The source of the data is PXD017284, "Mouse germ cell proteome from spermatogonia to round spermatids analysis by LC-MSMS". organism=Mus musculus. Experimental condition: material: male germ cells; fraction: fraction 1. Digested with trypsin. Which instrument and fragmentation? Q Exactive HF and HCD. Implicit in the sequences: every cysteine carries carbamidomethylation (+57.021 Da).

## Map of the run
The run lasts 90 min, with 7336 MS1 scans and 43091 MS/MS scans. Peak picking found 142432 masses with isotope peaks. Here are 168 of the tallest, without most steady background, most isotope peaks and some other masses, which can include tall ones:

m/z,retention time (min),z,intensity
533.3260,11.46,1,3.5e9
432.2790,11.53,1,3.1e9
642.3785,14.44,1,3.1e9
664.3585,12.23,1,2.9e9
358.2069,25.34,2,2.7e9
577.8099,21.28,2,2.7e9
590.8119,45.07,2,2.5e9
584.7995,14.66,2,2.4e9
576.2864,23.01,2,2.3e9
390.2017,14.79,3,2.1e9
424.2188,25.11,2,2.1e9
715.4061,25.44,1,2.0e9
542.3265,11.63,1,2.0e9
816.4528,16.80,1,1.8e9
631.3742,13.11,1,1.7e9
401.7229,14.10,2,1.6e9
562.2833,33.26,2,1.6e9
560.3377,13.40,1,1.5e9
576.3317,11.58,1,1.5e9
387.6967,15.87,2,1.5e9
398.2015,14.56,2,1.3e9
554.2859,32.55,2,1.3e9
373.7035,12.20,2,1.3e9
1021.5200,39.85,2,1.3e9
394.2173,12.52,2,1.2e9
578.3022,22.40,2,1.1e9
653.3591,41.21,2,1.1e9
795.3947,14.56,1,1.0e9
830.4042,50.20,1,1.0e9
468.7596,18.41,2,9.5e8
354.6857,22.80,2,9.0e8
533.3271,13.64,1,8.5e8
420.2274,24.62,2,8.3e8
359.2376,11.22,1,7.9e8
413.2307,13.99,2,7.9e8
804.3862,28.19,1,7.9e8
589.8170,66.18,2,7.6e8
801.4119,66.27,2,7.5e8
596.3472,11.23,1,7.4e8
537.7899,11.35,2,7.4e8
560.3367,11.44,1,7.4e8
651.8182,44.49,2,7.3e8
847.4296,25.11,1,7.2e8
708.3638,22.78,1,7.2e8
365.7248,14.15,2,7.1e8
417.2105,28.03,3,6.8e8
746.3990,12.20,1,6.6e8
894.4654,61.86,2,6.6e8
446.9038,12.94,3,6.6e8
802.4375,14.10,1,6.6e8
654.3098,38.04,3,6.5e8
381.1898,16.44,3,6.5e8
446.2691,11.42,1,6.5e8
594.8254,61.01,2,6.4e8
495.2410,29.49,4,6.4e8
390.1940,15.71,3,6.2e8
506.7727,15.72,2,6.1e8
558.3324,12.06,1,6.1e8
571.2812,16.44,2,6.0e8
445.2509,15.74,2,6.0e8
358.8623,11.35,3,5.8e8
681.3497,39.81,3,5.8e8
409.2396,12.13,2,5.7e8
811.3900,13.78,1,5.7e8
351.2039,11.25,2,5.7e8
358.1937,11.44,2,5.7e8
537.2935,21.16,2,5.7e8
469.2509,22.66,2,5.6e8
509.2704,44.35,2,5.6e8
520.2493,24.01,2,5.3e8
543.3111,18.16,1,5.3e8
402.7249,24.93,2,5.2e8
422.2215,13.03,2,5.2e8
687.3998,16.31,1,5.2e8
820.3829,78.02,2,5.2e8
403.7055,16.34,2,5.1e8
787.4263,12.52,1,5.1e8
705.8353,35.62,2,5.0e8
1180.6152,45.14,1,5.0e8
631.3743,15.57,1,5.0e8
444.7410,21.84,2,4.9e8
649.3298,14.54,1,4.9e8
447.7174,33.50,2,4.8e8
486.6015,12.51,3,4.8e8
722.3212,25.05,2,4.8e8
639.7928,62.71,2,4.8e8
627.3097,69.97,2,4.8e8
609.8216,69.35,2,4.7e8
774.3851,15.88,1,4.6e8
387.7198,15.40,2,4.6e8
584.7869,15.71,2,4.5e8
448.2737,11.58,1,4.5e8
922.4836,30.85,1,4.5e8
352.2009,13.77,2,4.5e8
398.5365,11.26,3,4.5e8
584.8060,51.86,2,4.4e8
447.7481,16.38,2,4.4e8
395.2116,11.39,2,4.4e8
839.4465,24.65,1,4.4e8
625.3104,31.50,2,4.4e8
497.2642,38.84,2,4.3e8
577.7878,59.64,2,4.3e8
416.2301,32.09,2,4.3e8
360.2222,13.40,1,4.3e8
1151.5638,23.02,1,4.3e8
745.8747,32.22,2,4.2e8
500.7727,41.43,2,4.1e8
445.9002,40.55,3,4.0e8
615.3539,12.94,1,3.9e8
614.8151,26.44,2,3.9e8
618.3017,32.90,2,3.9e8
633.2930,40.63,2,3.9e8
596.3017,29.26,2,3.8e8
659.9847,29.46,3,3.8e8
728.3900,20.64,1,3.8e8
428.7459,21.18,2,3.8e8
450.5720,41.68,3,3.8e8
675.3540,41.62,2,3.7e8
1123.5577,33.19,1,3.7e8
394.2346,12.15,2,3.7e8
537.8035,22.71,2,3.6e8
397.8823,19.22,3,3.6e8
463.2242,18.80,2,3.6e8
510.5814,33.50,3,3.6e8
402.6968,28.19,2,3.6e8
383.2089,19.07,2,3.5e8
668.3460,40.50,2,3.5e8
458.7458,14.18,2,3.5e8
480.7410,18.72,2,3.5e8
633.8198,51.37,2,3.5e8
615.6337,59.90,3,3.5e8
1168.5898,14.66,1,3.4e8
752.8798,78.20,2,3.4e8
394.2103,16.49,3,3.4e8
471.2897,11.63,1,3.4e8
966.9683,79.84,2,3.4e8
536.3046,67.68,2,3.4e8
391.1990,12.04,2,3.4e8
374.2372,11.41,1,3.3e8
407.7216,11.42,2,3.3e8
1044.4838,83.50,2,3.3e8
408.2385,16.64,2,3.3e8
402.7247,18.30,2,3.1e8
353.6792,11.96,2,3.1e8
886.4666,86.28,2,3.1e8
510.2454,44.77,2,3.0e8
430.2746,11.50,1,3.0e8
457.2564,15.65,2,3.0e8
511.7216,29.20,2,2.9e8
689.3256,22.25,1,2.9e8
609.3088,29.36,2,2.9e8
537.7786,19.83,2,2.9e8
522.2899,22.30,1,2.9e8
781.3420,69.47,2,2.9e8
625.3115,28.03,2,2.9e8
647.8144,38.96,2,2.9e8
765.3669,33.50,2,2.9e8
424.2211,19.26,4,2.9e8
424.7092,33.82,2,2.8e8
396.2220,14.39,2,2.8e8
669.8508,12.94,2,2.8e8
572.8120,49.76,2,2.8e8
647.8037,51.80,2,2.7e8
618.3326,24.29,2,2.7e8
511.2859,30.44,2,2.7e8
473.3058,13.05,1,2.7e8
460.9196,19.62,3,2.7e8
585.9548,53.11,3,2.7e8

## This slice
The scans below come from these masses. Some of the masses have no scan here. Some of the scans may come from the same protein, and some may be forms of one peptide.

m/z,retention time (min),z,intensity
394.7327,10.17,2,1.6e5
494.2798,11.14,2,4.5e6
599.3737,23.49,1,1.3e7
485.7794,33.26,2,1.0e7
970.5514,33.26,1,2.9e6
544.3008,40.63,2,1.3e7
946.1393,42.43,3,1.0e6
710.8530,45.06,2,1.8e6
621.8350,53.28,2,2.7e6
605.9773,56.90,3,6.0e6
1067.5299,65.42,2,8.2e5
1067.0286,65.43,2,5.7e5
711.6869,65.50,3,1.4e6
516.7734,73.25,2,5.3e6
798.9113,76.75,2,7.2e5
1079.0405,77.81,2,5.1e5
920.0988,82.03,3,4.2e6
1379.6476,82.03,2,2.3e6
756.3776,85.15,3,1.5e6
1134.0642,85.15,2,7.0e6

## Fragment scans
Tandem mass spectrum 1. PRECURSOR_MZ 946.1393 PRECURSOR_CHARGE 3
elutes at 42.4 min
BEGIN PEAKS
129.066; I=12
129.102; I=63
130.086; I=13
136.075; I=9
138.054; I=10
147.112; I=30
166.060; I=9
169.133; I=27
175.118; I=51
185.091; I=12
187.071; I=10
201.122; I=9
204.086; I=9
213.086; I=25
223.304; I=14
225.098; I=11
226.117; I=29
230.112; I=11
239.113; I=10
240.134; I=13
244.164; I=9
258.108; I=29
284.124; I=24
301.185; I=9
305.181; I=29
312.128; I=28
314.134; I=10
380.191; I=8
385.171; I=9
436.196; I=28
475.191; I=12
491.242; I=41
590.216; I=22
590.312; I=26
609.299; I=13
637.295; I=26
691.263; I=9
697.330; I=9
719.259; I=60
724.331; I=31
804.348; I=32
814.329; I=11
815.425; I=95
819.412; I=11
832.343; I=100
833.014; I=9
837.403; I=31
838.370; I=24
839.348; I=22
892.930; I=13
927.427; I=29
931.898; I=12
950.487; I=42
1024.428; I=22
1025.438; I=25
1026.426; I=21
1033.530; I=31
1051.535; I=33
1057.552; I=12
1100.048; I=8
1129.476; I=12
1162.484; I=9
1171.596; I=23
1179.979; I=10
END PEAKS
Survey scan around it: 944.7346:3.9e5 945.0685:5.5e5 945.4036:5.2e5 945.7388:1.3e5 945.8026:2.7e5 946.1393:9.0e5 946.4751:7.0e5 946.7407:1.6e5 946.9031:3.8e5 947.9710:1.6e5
Peak identities: 129.066 -> b2 | 129.102 -> y1-H2O | 130.086 -> y1-NH3 | 147.112 -> y1 | 230.112 -> a3 | 258.108 -> b3 | 284.124 -> internal PDA | 305.181 -> y3 | 314.134 -> internal TPD | 380.191 -> internal LEH | 385.171 -> internal TPDA | 491.242 -> y5 | 590.312 -> y6 | 609.299 -> a6 | 637.295 -> b6 | 724.331 -> b7 | 815.425 -> y8 | 819.412 -> b8-H2O | 837.403 -> b8 | 892.930 -> y17²⁺ | 950.487 -> b9 | 1033.530 -> b10-H2O | 1051.535 -> b10 | 1057.552 -> y10 | 1100.048 -> y21²⁺ | 1171.596 -> y11
Ranking: {"AGELEHSLLTPDATTQNNKPQVGEGTK selected as M+1": "confident"}

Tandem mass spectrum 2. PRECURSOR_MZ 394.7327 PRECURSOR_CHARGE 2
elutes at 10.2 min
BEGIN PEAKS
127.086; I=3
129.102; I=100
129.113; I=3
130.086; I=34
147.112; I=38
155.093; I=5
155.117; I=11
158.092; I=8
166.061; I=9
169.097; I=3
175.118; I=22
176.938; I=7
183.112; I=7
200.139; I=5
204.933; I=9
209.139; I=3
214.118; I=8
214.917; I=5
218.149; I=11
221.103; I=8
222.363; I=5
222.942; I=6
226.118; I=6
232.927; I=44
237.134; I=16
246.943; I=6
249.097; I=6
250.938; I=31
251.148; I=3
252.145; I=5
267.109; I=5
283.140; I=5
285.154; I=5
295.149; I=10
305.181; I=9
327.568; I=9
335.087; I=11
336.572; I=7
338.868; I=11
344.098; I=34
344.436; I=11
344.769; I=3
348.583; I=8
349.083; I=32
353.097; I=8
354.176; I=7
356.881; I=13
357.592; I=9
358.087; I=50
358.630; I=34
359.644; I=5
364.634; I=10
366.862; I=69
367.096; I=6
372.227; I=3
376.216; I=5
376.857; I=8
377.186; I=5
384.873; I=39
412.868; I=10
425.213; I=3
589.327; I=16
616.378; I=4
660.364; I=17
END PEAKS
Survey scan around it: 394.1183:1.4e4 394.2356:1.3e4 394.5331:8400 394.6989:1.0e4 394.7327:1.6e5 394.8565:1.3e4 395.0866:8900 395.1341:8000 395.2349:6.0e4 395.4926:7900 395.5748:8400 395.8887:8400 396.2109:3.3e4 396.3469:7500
Peak identities: 129.102 -> y1-H2O | 130.086 -> y1-NH3 | 147.112 -> y1 | 183.112 -> b2-NH3 | 200.139 -> b2 | 218.149 -> y2 | 305.181 -> y3 | 376.216 -> y4 | 589.327 -> y7 | 660.364 -> y8
Ranking: {"KAAAAASAK": "confident"}

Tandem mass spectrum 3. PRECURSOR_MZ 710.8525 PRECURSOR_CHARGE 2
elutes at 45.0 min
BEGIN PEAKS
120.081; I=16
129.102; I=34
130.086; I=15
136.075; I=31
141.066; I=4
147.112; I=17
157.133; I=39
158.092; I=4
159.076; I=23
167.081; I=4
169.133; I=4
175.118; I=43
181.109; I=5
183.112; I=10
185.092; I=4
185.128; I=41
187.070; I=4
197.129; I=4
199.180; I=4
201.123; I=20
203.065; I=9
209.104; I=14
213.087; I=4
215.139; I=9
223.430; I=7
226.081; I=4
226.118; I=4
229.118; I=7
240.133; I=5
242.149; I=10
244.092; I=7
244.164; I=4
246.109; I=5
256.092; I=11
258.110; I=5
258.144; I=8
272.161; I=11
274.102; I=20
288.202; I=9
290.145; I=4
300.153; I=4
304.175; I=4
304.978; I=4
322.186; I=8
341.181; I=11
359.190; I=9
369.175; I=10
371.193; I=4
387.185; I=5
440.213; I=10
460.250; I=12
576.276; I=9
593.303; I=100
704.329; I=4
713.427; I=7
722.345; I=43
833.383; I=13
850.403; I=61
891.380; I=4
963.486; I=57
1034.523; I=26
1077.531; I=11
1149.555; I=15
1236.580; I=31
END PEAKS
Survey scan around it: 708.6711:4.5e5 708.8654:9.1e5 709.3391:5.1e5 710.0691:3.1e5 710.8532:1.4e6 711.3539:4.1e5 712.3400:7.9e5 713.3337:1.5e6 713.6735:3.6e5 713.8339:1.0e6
Peak identities: 120.081 -> immonium F | 141.066 -> internal AS-H2O | 157.133 -> a2 | 158.092 -> y1-NH3 | 159.076 -> internal AS | 167.081 -> internal PS-H2O | 175.118 -> y1 | 185.092 -> internal PS | 185.128 -> b2 | 187.070 -> internal N[Deamidated]A | 203.065 -> internal SN[Deamidated] | 242.149 -> internal LQ | 244.164 -> a3 | 256.092 -> internal ASN[Deamidated]-H2O | 258.110 -> internal QE | 272.161 -> b3 | 274.102 -> internal ASN[Deamidated] | 300.153 -> internal N[Deamidated]AL | 304.175 -> y2-H2O | 322.186 -> y2 | 359.190 -> a4 | 369.175 -> b4-H2O | 371.193 -> internal LQE | 387.185 -> b4 | 440.213 -> b5-H2O | 576.276 -> y5-NH3 | 593.303 -> y5 | 704.329 -> y6-H2O | 722.345 -> y6 | 833.383 -> y7-NH3 | 850.403 -> y7 | 963.486 -> y8 | 1034.523 -> y9 | 1149.555 -> y10 | 1236.580 -> y11
Ranking: {"LASN[Deamidated]ALQEPSSFR": "confident"}

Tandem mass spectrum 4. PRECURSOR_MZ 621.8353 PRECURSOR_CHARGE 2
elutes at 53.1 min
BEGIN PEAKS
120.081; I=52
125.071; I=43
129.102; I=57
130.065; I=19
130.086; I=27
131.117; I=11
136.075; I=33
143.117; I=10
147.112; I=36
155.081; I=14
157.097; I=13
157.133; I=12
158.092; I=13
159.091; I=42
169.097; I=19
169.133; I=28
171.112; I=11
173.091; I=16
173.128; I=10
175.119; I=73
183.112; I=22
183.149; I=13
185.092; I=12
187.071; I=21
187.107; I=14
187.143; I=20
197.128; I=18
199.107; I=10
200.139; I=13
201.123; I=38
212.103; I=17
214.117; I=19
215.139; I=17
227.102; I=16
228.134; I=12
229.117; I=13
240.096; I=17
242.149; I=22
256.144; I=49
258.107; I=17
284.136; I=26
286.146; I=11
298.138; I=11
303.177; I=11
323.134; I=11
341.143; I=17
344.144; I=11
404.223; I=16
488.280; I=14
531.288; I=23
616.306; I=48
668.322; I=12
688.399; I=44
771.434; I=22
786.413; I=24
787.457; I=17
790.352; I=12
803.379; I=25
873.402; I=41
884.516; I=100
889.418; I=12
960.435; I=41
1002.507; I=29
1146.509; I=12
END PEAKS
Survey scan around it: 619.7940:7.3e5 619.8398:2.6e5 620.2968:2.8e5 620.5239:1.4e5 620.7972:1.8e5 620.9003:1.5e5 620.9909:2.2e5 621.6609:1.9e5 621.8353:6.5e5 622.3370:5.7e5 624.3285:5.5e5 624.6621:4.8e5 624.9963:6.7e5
Peak identities: 158.092 -> y1-NH3 | 175.119 -> y1 | 187.071 -> b2 | 240.096 -> b3-H2O | 258.107 -> b3 | 286.146 -> y2-H2O | 341.143 -> b4-H2O | 488.280 -> y4 | 688.399 -> y6 | 787.457 -> y7 | 884.516 -> y8
Ranking: {"EGATPVSLALER": "confident"}

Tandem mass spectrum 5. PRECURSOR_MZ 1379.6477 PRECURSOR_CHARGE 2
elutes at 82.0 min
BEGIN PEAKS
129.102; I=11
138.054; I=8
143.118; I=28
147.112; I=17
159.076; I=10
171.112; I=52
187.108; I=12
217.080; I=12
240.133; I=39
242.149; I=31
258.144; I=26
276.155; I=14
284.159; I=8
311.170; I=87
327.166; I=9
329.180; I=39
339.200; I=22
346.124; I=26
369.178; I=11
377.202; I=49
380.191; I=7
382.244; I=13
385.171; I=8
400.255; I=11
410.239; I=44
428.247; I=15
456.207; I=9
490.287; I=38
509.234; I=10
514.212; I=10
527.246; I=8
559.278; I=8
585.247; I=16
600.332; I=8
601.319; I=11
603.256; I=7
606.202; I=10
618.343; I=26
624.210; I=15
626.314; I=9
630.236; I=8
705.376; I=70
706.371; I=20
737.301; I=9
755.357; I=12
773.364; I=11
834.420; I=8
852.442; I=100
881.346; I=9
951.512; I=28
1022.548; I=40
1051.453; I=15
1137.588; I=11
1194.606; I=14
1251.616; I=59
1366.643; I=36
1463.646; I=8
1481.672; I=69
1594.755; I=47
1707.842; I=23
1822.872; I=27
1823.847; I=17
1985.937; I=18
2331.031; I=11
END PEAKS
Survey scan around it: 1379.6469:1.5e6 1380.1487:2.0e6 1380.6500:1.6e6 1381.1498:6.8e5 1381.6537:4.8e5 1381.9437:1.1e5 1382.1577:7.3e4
Peak identities: 129.102 -> y1-H2O | 143.118 -> a2 | 147.112 -> y1 | 159.076 -> internal AS | 171.112 -> b2 | 187.108 -> internal SV | 217.080 -> internal SE | 242.149 -> b3 | 258.144 -> y2-H2O | 276.155 -> y2 | 311.170 -> b4-H2O | 329.180 -> b4 | 346.124 -> internal SEE | 377.202 -> y3 | 400.255 -> a5 | 410.239 -> b5-H2O | 428.247 -> b5 | 490.287 -> y4 | 600.332 -> y5-H2O | 601.319 -> y5-NH3 | 618.343 -> y5 | 626.314 -> b7-H2O | 705.376 -> y6 | 755.357 -> b8-H2O | 773.364 -> b8 | 852.442 -> y7 | 951.512 -> y8 | 1022.548 -> y9 | 1051.453 -> b10 | 1194.606 -> y11 | 1251.616 -> y12 | 1366.643 -> y13 | 1481.672 -> y14 | 1594.755 -> y15 | 1707.842 -> y16 | 1822.872 -> y17 | 1985.937 -> y18 | 2331.031 -> y21
Ranking: {"AVASVSEEYDLLDDGGDAVFSQLTEK": "confident"}

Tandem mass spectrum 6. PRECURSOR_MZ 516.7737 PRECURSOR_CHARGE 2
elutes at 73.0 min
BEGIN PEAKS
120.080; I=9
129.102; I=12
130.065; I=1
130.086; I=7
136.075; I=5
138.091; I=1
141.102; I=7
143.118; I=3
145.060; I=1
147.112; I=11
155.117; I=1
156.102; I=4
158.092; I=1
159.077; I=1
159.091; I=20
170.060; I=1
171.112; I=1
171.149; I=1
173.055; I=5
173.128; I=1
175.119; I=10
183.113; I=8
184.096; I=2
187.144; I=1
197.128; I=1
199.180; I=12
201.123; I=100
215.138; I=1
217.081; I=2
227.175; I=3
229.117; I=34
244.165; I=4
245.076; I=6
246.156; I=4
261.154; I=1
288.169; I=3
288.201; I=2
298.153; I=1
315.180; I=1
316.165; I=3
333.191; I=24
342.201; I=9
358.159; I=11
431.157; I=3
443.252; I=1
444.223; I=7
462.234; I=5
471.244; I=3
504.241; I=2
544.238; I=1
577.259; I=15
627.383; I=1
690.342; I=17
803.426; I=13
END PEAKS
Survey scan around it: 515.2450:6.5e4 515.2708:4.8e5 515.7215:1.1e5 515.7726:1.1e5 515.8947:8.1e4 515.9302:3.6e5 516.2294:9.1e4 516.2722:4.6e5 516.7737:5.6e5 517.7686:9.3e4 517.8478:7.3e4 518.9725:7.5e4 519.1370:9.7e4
Peak identities: nothing assigned
Ranking: no peptide assigned

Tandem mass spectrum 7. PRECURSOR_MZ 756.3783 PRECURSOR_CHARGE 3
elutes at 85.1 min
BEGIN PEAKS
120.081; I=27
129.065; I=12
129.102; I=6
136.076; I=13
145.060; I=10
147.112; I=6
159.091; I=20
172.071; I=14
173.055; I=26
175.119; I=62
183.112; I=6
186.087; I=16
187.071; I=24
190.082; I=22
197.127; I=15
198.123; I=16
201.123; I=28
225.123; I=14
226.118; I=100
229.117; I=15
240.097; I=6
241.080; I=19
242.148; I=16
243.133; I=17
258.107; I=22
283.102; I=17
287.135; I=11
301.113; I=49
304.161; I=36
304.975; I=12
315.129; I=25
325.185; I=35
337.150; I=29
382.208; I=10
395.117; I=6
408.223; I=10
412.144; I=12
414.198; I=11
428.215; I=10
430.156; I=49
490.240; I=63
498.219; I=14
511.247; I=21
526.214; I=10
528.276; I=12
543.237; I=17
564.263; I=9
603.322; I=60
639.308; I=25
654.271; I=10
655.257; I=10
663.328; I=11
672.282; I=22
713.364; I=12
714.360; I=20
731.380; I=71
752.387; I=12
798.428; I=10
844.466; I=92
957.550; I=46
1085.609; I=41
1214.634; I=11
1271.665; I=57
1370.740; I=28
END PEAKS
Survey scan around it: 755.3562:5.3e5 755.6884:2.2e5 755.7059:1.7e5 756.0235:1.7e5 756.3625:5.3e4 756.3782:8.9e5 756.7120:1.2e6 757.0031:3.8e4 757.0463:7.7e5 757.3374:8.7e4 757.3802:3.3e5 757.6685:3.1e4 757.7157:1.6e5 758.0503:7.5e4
Peak identities: 145.060 -> a2 | 159.091 -> immonium W | 173.055 -> b2 | 175.119 -> y1 | 186.087 -> internal GQ | 187.071 -> internal GE | 198.123 -> internal PQ-CO | 225.123 -> internal EL-H2O | 226.118 -> internal PQ | 240.097 -> internal QE-H2O | 242.148 -> internal QL | 243.133 -> internal EL | 258.107 -> internal QE | 283.102 -> b3-H2O | 287.135 -> y2-NH3 | 301.113 -> b3 | 304.161 -> y2 | 315.129 -> internal GQE | 325.185 -> internal PQV | 382.208 -> internal PQVG | 412.144 -> b4-H2O | 414.198 -> internal QVGE | 428.215 -> internal GQEL | 430.156 -> b4 | 490.240 -> y3 | 511.247 -> internal PQVGE | 526.214 -> b5-NH3 | 543.237 -> b5 | 603.322 -> y4 | 639.308 -> internal PQVGEQ | 654.271 -> b6-H2O | 655.257 -> b6-NH3 | 672.282 -> b6 | 713.364 -> y5-H2O | 714.360 -> y5-NH3 | 731.380 -> y5 | 798.428 -> y13²⁺ | 844.466 -> y6 | 957.550 -> y7 | 1085.609 -> y8 | 1271.665 -> y10 | 1370.740 -> y11
Ranking: {"DGQELEPQVGEQLLQLWER": "confident"}

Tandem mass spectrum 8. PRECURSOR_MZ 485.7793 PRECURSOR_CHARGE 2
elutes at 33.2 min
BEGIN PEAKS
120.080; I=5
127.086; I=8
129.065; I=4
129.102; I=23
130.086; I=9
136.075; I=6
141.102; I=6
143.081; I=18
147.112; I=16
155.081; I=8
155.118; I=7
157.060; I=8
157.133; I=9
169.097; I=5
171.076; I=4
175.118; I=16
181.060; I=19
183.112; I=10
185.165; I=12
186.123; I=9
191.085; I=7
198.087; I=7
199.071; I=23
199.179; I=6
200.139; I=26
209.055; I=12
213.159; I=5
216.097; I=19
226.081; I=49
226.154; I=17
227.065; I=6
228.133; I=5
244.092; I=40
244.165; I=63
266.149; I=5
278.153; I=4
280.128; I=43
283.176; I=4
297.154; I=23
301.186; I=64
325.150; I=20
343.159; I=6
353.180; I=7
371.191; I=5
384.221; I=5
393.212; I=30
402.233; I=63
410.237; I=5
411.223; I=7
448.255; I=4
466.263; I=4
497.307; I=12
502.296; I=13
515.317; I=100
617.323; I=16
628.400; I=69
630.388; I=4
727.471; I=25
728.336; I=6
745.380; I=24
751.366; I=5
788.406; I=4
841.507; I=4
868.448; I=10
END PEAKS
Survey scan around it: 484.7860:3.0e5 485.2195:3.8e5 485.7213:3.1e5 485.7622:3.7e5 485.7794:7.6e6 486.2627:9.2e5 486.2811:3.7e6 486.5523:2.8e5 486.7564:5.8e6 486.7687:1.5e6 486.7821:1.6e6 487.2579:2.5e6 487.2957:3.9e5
Peak identities: 127.086 -> internal GP-CO | 129.102 -> y1-H2O | 130.086 -> y1-NH3 | 147.112 -> y1 | 155.081 -> internal GP | 185.165 -> internal VI-CO | 213.159 -> internal VI | 216.097 -> a2 | 226.081 -> b2-H2O | 226.154 -> y2-H2O | 227.065 -> b2-NH3 | 244.092 -> b2 | 244.165 -> y2 | 283.176 -> y3-H2O | 301.186 -> y3 | 325.150 -> b3-H2O | 343.159 -> b3 | 384.221 -> y4-H2O | 402.233 -> y4 | 497.307 -> y5-H2O | 515.317 -> y5 | 628.400 -> y6 | 727.471 -> y7 | 841.507 -> y8
Ranking: {"ENVILTGPK": "confident"}

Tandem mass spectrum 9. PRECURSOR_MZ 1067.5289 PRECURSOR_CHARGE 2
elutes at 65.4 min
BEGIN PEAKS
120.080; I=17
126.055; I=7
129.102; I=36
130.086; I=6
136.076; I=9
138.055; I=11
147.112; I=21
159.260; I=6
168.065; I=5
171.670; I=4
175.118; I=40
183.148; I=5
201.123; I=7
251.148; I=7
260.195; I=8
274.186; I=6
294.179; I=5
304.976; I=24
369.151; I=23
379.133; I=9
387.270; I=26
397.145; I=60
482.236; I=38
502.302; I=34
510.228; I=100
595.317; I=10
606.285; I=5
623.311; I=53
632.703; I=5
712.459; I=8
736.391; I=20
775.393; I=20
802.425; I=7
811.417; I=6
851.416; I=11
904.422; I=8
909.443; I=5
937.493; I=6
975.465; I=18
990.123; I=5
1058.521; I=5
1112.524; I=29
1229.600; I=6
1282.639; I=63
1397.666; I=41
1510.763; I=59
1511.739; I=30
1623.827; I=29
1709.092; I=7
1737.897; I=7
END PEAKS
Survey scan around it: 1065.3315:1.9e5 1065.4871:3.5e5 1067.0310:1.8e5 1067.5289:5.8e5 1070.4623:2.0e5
Peak identities: 175.118 -> y1 | 251.148 -> internal HL | 274.186 -> y2 | 369.151 -> a4 | 379.133 -> b4-H2O | 387.270 -> y3 | 397.145 -> b4 | 482.236 -> a5 | 502.302 -> y4 | 510.228 -> b5 | 595.317 -> a6 | 623.311 -> b6 | 736.391 -> b7 | 775.393 -> y7 | 851.416 -> b8 | 904.422 -> y8 | 937.493 -> y17²⁺ | 975.465 -> y9 | 1058.521 -> parent-NH3²⁺ | 1112.524 -> y10 | 1282.639 -> y12 | 1397.666 -> y13 | 1510.763 -> y14 | 1623.827 -> y15
Ranking: {"DGSHLIIDGLHAEASDDLVR selected as M+1": "confident"}

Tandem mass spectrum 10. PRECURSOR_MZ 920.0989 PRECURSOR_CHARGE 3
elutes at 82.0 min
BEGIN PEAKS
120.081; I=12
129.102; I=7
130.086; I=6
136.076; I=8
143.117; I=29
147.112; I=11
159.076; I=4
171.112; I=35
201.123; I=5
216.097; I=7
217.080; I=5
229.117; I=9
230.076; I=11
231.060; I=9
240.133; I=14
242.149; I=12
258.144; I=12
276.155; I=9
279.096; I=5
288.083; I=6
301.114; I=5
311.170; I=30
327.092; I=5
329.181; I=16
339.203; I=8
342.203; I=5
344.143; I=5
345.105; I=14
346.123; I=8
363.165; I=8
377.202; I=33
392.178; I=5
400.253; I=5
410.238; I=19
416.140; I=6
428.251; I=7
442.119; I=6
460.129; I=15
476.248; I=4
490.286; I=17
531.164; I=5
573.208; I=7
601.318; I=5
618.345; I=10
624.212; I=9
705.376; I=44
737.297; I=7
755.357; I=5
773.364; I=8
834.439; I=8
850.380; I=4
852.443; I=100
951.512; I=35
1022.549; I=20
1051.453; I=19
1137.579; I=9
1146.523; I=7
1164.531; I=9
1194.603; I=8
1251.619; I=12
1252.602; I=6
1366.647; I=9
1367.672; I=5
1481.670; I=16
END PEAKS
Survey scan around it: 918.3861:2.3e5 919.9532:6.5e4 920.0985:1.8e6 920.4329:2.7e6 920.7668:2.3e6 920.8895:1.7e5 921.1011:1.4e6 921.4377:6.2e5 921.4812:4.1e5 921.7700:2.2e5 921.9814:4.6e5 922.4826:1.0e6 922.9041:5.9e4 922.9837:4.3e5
The same neutral mass as scan 5, in a different charge state and at about the same time. Recurring here: scan 5's y6, y7, y8, y9, y11, y12, y13 and y14.
Peak identities: 120.081 -> immonium F | 129.102 -> y1-H2O | 130.086 -> y1-NH3 | 136.076 -> immonium Y | 143.117 -> a2 | 147.112 -> y1 | 159.076 -> internal AS | 171.112 -> b2 | 201.123 -> internal DL-CO | 216.097 -> internal SQ | 217.080 -> internal SE | 229.117 -> internal DL | 230.076 -> internal DGG | 231.060 -> internal DD | 242.149 -> b3 | 258.144 -> y2-H2O | 276.155 -> y2 | 279.096 -> internal YD | 288.083 -> internal DDG | 301.114 -> internal GGDA | 311.170 -> b4-H2O | 329.181 -> b4 | 342.203 -> internal DLL | 344.143 -> internal LDD | 345.105 -> internal DDGG | 346.123 -> internal SEE | 363.165 -> internal FSQ | 377.202 -> y3 | 392.178 -> internal YDL | 400.253 -> a5 | 410.238 -> b5-H2O | 428.251 -> b5 | 476.248 -> internal FSQL | 490.286 -> y4 | 601.318 -> y5-NH3 | 618.345 -> y5 | 705.376 -> y6 | 755.357 -> b8-H2O | 773.364 -> b8 | 834.439 -> y7-H2O | 852.443 -> y7 | 951.512 -> y8 | 1022.549 -> y9 | 1051.453 -> b10 | 1137.579 -> y10 | 1146.523 -> b11-H2O | 1164.531 -> b11 | 1194.603 -> y11 | 1251.619 -> y12 | 1366.647 -> y13 | 1481.670 -> y14
Ranking: {"AVASVSEEYDLLDDGGDAVFSQLTEK": "confident"}

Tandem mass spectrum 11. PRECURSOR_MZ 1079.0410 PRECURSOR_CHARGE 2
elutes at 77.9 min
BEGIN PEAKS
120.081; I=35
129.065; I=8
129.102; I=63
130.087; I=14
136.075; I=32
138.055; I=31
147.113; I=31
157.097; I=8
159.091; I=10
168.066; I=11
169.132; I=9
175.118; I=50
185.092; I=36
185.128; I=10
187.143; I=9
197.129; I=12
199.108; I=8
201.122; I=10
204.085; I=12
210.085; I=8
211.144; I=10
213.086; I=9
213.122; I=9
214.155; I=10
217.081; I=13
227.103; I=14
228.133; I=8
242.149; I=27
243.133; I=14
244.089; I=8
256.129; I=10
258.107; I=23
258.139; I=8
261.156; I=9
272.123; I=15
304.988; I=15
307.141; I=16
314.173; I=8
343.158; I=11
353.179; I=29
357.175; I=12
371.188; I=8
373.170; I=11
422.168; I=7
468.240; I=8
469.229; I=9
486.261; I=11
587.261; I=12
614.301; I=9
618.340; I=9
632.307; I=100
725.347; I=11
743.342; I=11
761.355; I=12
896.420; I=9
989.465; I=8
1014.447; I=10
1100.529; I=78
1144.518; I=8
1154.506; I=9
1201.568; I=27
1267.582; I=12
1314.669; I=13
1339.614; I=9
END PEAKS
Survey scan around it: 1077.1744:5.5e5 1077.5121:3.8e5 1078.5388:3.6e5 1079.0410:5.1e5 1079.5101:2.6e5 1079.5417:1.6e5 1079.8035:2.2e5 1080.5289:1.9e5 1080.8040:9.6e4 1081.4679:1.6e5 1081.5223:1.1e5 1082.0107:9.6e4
Peak identities: 129.102 -> a2 | 130.087 -> y1-NH3 | 147.113 -> y1 | 157.097 -> b2 | 307.141 -> y2 | 357.175 -> internal DLQ | 373.170 -> b4 | 422.168 -> y3 | 468.240 -> b5-H2O | 469.229 -> internal PEIE | 486.261 -> b5 | 614.301 -> y5-H2O | 632.307 -> y5 | 725.347 -> b7-H2O | 743.342 -> b7 | 761.355 -> y6 | 1100.529 -> y9 | 1201.568 -> y10 | 1314.669 -> y11
Ranking: {"GVTDLQEVITPEIEPLDCK selected as M+1": "confident"}

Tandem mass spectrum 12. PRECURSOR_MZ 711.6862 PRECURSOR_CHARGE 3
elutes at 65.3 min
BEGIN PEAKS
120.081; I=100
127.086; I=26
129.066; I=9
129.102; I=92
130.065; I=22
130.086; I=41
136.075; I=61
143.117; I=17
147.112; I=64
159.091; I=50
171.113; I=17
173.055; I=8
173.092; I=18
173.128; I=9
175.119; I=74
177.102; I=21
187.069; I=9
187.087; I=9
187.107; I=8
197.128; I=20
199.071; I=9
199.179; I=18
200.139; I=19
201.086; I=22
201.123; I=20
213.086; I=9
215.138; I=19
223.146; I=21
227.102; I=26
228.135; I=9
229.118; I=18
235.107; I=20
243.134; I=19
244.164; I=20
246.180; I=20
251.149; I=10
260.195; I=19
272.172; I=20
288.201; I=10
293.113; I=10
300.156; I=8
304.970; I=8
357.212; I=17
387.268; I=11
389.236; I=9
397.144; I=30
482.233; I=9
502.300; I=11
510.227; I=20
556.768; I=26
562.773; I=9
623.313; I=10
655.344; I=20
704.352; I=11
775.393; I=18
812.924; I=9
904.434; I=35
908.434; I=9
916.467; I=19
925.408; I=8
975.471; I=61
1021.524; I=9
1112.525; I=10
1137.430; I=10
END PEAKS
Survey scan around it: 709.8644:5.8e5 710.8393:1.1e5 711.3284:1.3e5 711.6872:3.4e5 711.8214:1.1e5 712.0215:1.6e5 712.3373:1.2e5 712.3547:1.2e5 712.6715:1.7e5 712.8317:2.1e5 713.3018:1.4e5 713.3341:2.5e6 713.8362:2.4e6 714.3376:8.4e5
Peak identities: 173.055 -> b2 | 175.119 -> y1 | 300.156 -> y5-H2O²⁺ | 387.268 -> y3 | 397.144 -> b4 | 482.233 -> a5 | 502.300 -> y4 | 510.227 -> b5 | 556.768 -> y10²⁺ | 623.313 -> b6 | 704.352 -> y6 | 775.393 -> y7 | 904.434 -> y8 | 908.434 -> b9 | 975.471 -> y9 | 1021.524 -> b10 | 1112.525 -> y10
Ranking: {"DGSHLIIDGLHAEASDDLVR": "confident"}

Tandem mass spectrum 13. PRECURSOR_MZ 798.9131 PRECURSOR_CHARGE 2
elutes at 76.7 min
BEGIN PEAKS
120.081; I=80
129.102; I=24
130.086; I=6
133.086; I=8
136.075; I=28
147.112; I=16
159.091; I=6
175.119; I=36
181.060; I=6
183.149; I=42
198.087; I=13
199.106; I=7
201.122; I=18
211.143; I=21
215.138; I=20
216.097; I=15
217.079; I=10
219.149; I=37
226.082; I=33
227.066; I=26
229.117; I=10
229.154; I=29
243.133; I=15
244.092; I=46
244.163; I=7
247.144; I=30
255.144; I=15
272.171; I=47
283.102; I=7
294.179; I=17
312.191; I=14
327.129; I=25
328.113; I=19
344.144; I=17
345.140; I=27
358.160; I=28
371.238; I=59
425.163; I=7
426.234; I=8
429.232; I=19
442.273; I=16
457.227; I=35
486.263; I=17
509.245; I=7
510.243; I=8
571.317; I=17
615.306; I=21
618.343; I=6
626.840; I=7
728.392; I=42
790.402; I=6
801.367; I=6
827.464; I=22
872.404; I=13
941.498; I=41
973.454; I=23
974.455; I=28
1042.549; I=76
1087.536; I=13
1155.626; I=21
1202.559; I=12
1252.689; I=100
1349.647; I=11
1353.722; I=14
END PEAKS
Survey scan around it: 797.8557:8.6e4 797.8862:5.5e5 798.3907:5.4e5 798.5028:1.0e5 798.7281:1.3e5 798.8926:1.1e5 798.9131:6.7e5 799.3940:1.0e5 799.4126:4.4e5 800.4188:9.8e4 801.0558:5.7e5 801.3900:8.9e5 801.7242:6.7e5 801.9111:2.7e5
Peak identities: 175.119 -> y1 | 183.149 -> internal PL-CO | 199.106 -> internal TP | 211.143 -> internal PL | 215.138 -> internal LT | 216.097 -> a2 | 217.079 -> internal DT | 226.082 -> b2-H2O | 227.066 -> b2-NH3 | 243.133 -> internal LE | 244.092 -> b2 | 255.144 -> y2-NH3 | 272.171 -> y2 | 294.179 -> internal TPL-H2O | 312.191 -> internal TPL | 327.129 -> b3-H2O | 328.113 -> b3-NH3 | 344.144 -> internal EDV | 345.140 -> b3 | 358.160 -> internal LED | 371.238 -> y3 | 425.163 -> b4-NH3 | 426.234 -> internal PLTN | 457.227 -> internal VLED | 486.263 -> y4 | 615.306 -> y5 | 618.343 -> y11-NH3²⁺ | 626.840 -> y11²⁺ | 728.392 -> y6 | 790.402 -> parent-NH3²⁺ | 827.464 -> y7 | 941.498 -> y8 | 1042.549 -> y9 | 1155.626 -> y10 | 1252.689 -> y11 | 1353.722 -> y12
Ranking: {"QDTPLTNVLEDVPR": "confident"}

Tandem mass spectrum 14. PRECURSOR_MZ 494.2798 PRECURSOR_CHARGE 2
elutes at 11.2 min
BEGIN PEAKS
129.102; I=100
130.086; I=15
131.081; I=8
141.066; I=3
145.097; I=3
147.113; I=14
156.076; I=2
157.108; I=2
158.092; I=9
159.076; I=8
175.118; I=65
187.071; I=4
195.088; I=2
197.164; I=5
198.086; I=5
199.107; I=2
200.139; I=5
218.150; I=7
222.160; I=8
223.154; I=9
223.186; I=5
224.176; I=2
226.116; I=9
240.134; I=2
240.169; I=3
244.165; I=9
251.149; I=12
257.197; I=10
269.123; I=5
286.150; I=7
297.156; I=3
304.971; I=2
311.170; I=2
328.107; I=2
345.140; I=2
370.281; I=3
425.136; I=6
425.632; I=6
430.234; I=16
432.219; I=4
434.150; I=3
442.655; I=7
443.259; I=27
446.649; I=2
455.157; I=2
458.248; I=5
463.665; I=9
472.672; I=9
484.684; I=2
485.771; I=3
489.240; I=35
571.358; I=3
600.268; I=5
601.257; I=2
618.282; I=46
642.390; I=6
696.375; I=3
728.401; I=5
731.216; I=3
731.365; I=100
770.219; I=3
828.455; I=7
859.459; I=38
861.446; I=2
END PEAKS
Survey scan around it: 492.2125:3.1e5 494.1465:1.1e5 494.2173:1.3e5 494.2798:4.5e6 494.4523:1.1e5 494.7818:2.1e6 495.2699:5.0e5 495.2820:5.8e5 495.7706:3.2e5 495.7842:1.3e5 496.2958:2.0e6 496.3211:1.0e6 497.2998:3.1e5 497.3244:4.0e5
Peak identities: 157.108 -> y1-H2O | 158.092 -> y1-NH3 | 159.076 -> internal EG-CO | 175.118 -> y1 | 187.071 -> internal EG | 240.169 -> b2-NH3 | 257.197 -> b2 | 286.150 -> y2-H2O | 370.281 -> b3 | 430.234 -> y8²⁺ | 432.219 -> y4 | 485.771 -> parent-NH3²⁺ | 489.240 -> y5 | 600.268 -> y6-H2O | 601.257 -> y6-NH3 | 618.282 -> y6 | 731.365 -> y7 | 859.459 -> y8
Ranking: {"KKLEGGAER": "confident"}

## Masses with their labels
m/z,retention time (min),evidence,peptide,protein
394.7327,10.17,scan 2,KAAAAASAK,H1f10
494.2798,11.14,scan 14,KKLEGGAER,H1f10
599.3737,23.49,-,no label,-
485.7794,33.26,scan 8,ENVILTGPK,Ythdc2
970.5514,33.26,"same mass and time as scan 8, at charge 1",ENVILTGPK,Ythdc2
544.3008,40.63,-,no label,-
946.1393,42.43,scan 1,AGELEHSLLTPDATTQNNKPQVGEGTK selected as M+1,Akap13
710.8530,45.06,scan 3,LASN[Deamidated]ALQEPSSFR,Ythdc2
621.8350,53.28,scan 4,EGATPVSLALER,Akap13
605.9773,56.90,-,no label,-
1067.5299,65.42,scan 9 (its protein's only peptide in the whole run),DGSHLIIDGLHAEASDDLVR selected as M+1,Mipep (rests on one peptide)
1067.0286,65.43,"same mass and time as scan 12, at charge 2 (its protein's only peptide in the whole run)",DGSHLIIDGLHAEASDDLVR,Mipep (rests on one peptide)
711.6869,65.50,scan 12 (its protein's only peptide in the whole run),DGSHLIIDGLHAEASDDLVR,Mipep (rests on one peptide)
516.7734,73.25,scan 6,no label,-
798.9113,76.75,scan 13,QDTPLTNVLEDVPR,Akap13
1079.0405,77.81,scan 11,GVTDLQEVITPEIEPLDCK selected as M+1,Akap13
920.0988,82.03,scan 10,AVASVSEEYDLLDDGGDAVFSQLTEK,Ythdc2
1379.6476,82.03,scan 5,AVASVSEEYDLLDDGGDAVFSQLTEK,Ythdc2
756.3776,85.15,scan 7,DGQELEPQVGEQLLQLWER,Ythdc2
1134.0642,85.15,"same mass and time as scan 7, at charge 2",DGQELEPQVGEQLLQLWER,Ythdc2

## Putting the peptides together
- Scans 1, 4, 11 and 13: 4 peptides of A-kinase anchor protein 13 (Akap13, E9Q394). These scans cover residues 199-210, 478-504, 742-755 and 1119-1137 of its 2776 residues.
- Scans 2 and 14: 2 peptides of H1.10 linker histone (H1f10, A0A991ENW0). These scans cover residues 169-177 and 213-221 of its 239 residues.
- Scans 3, 5, 7, 8 and 10: 4 peptides of 3'-5' RNA helicase YTHDC2 (Ythdc2, B2RR83). These scans cover residues 446-471, 1004-1012, 1084-1096 and 1417-1435 of its 1445 residues.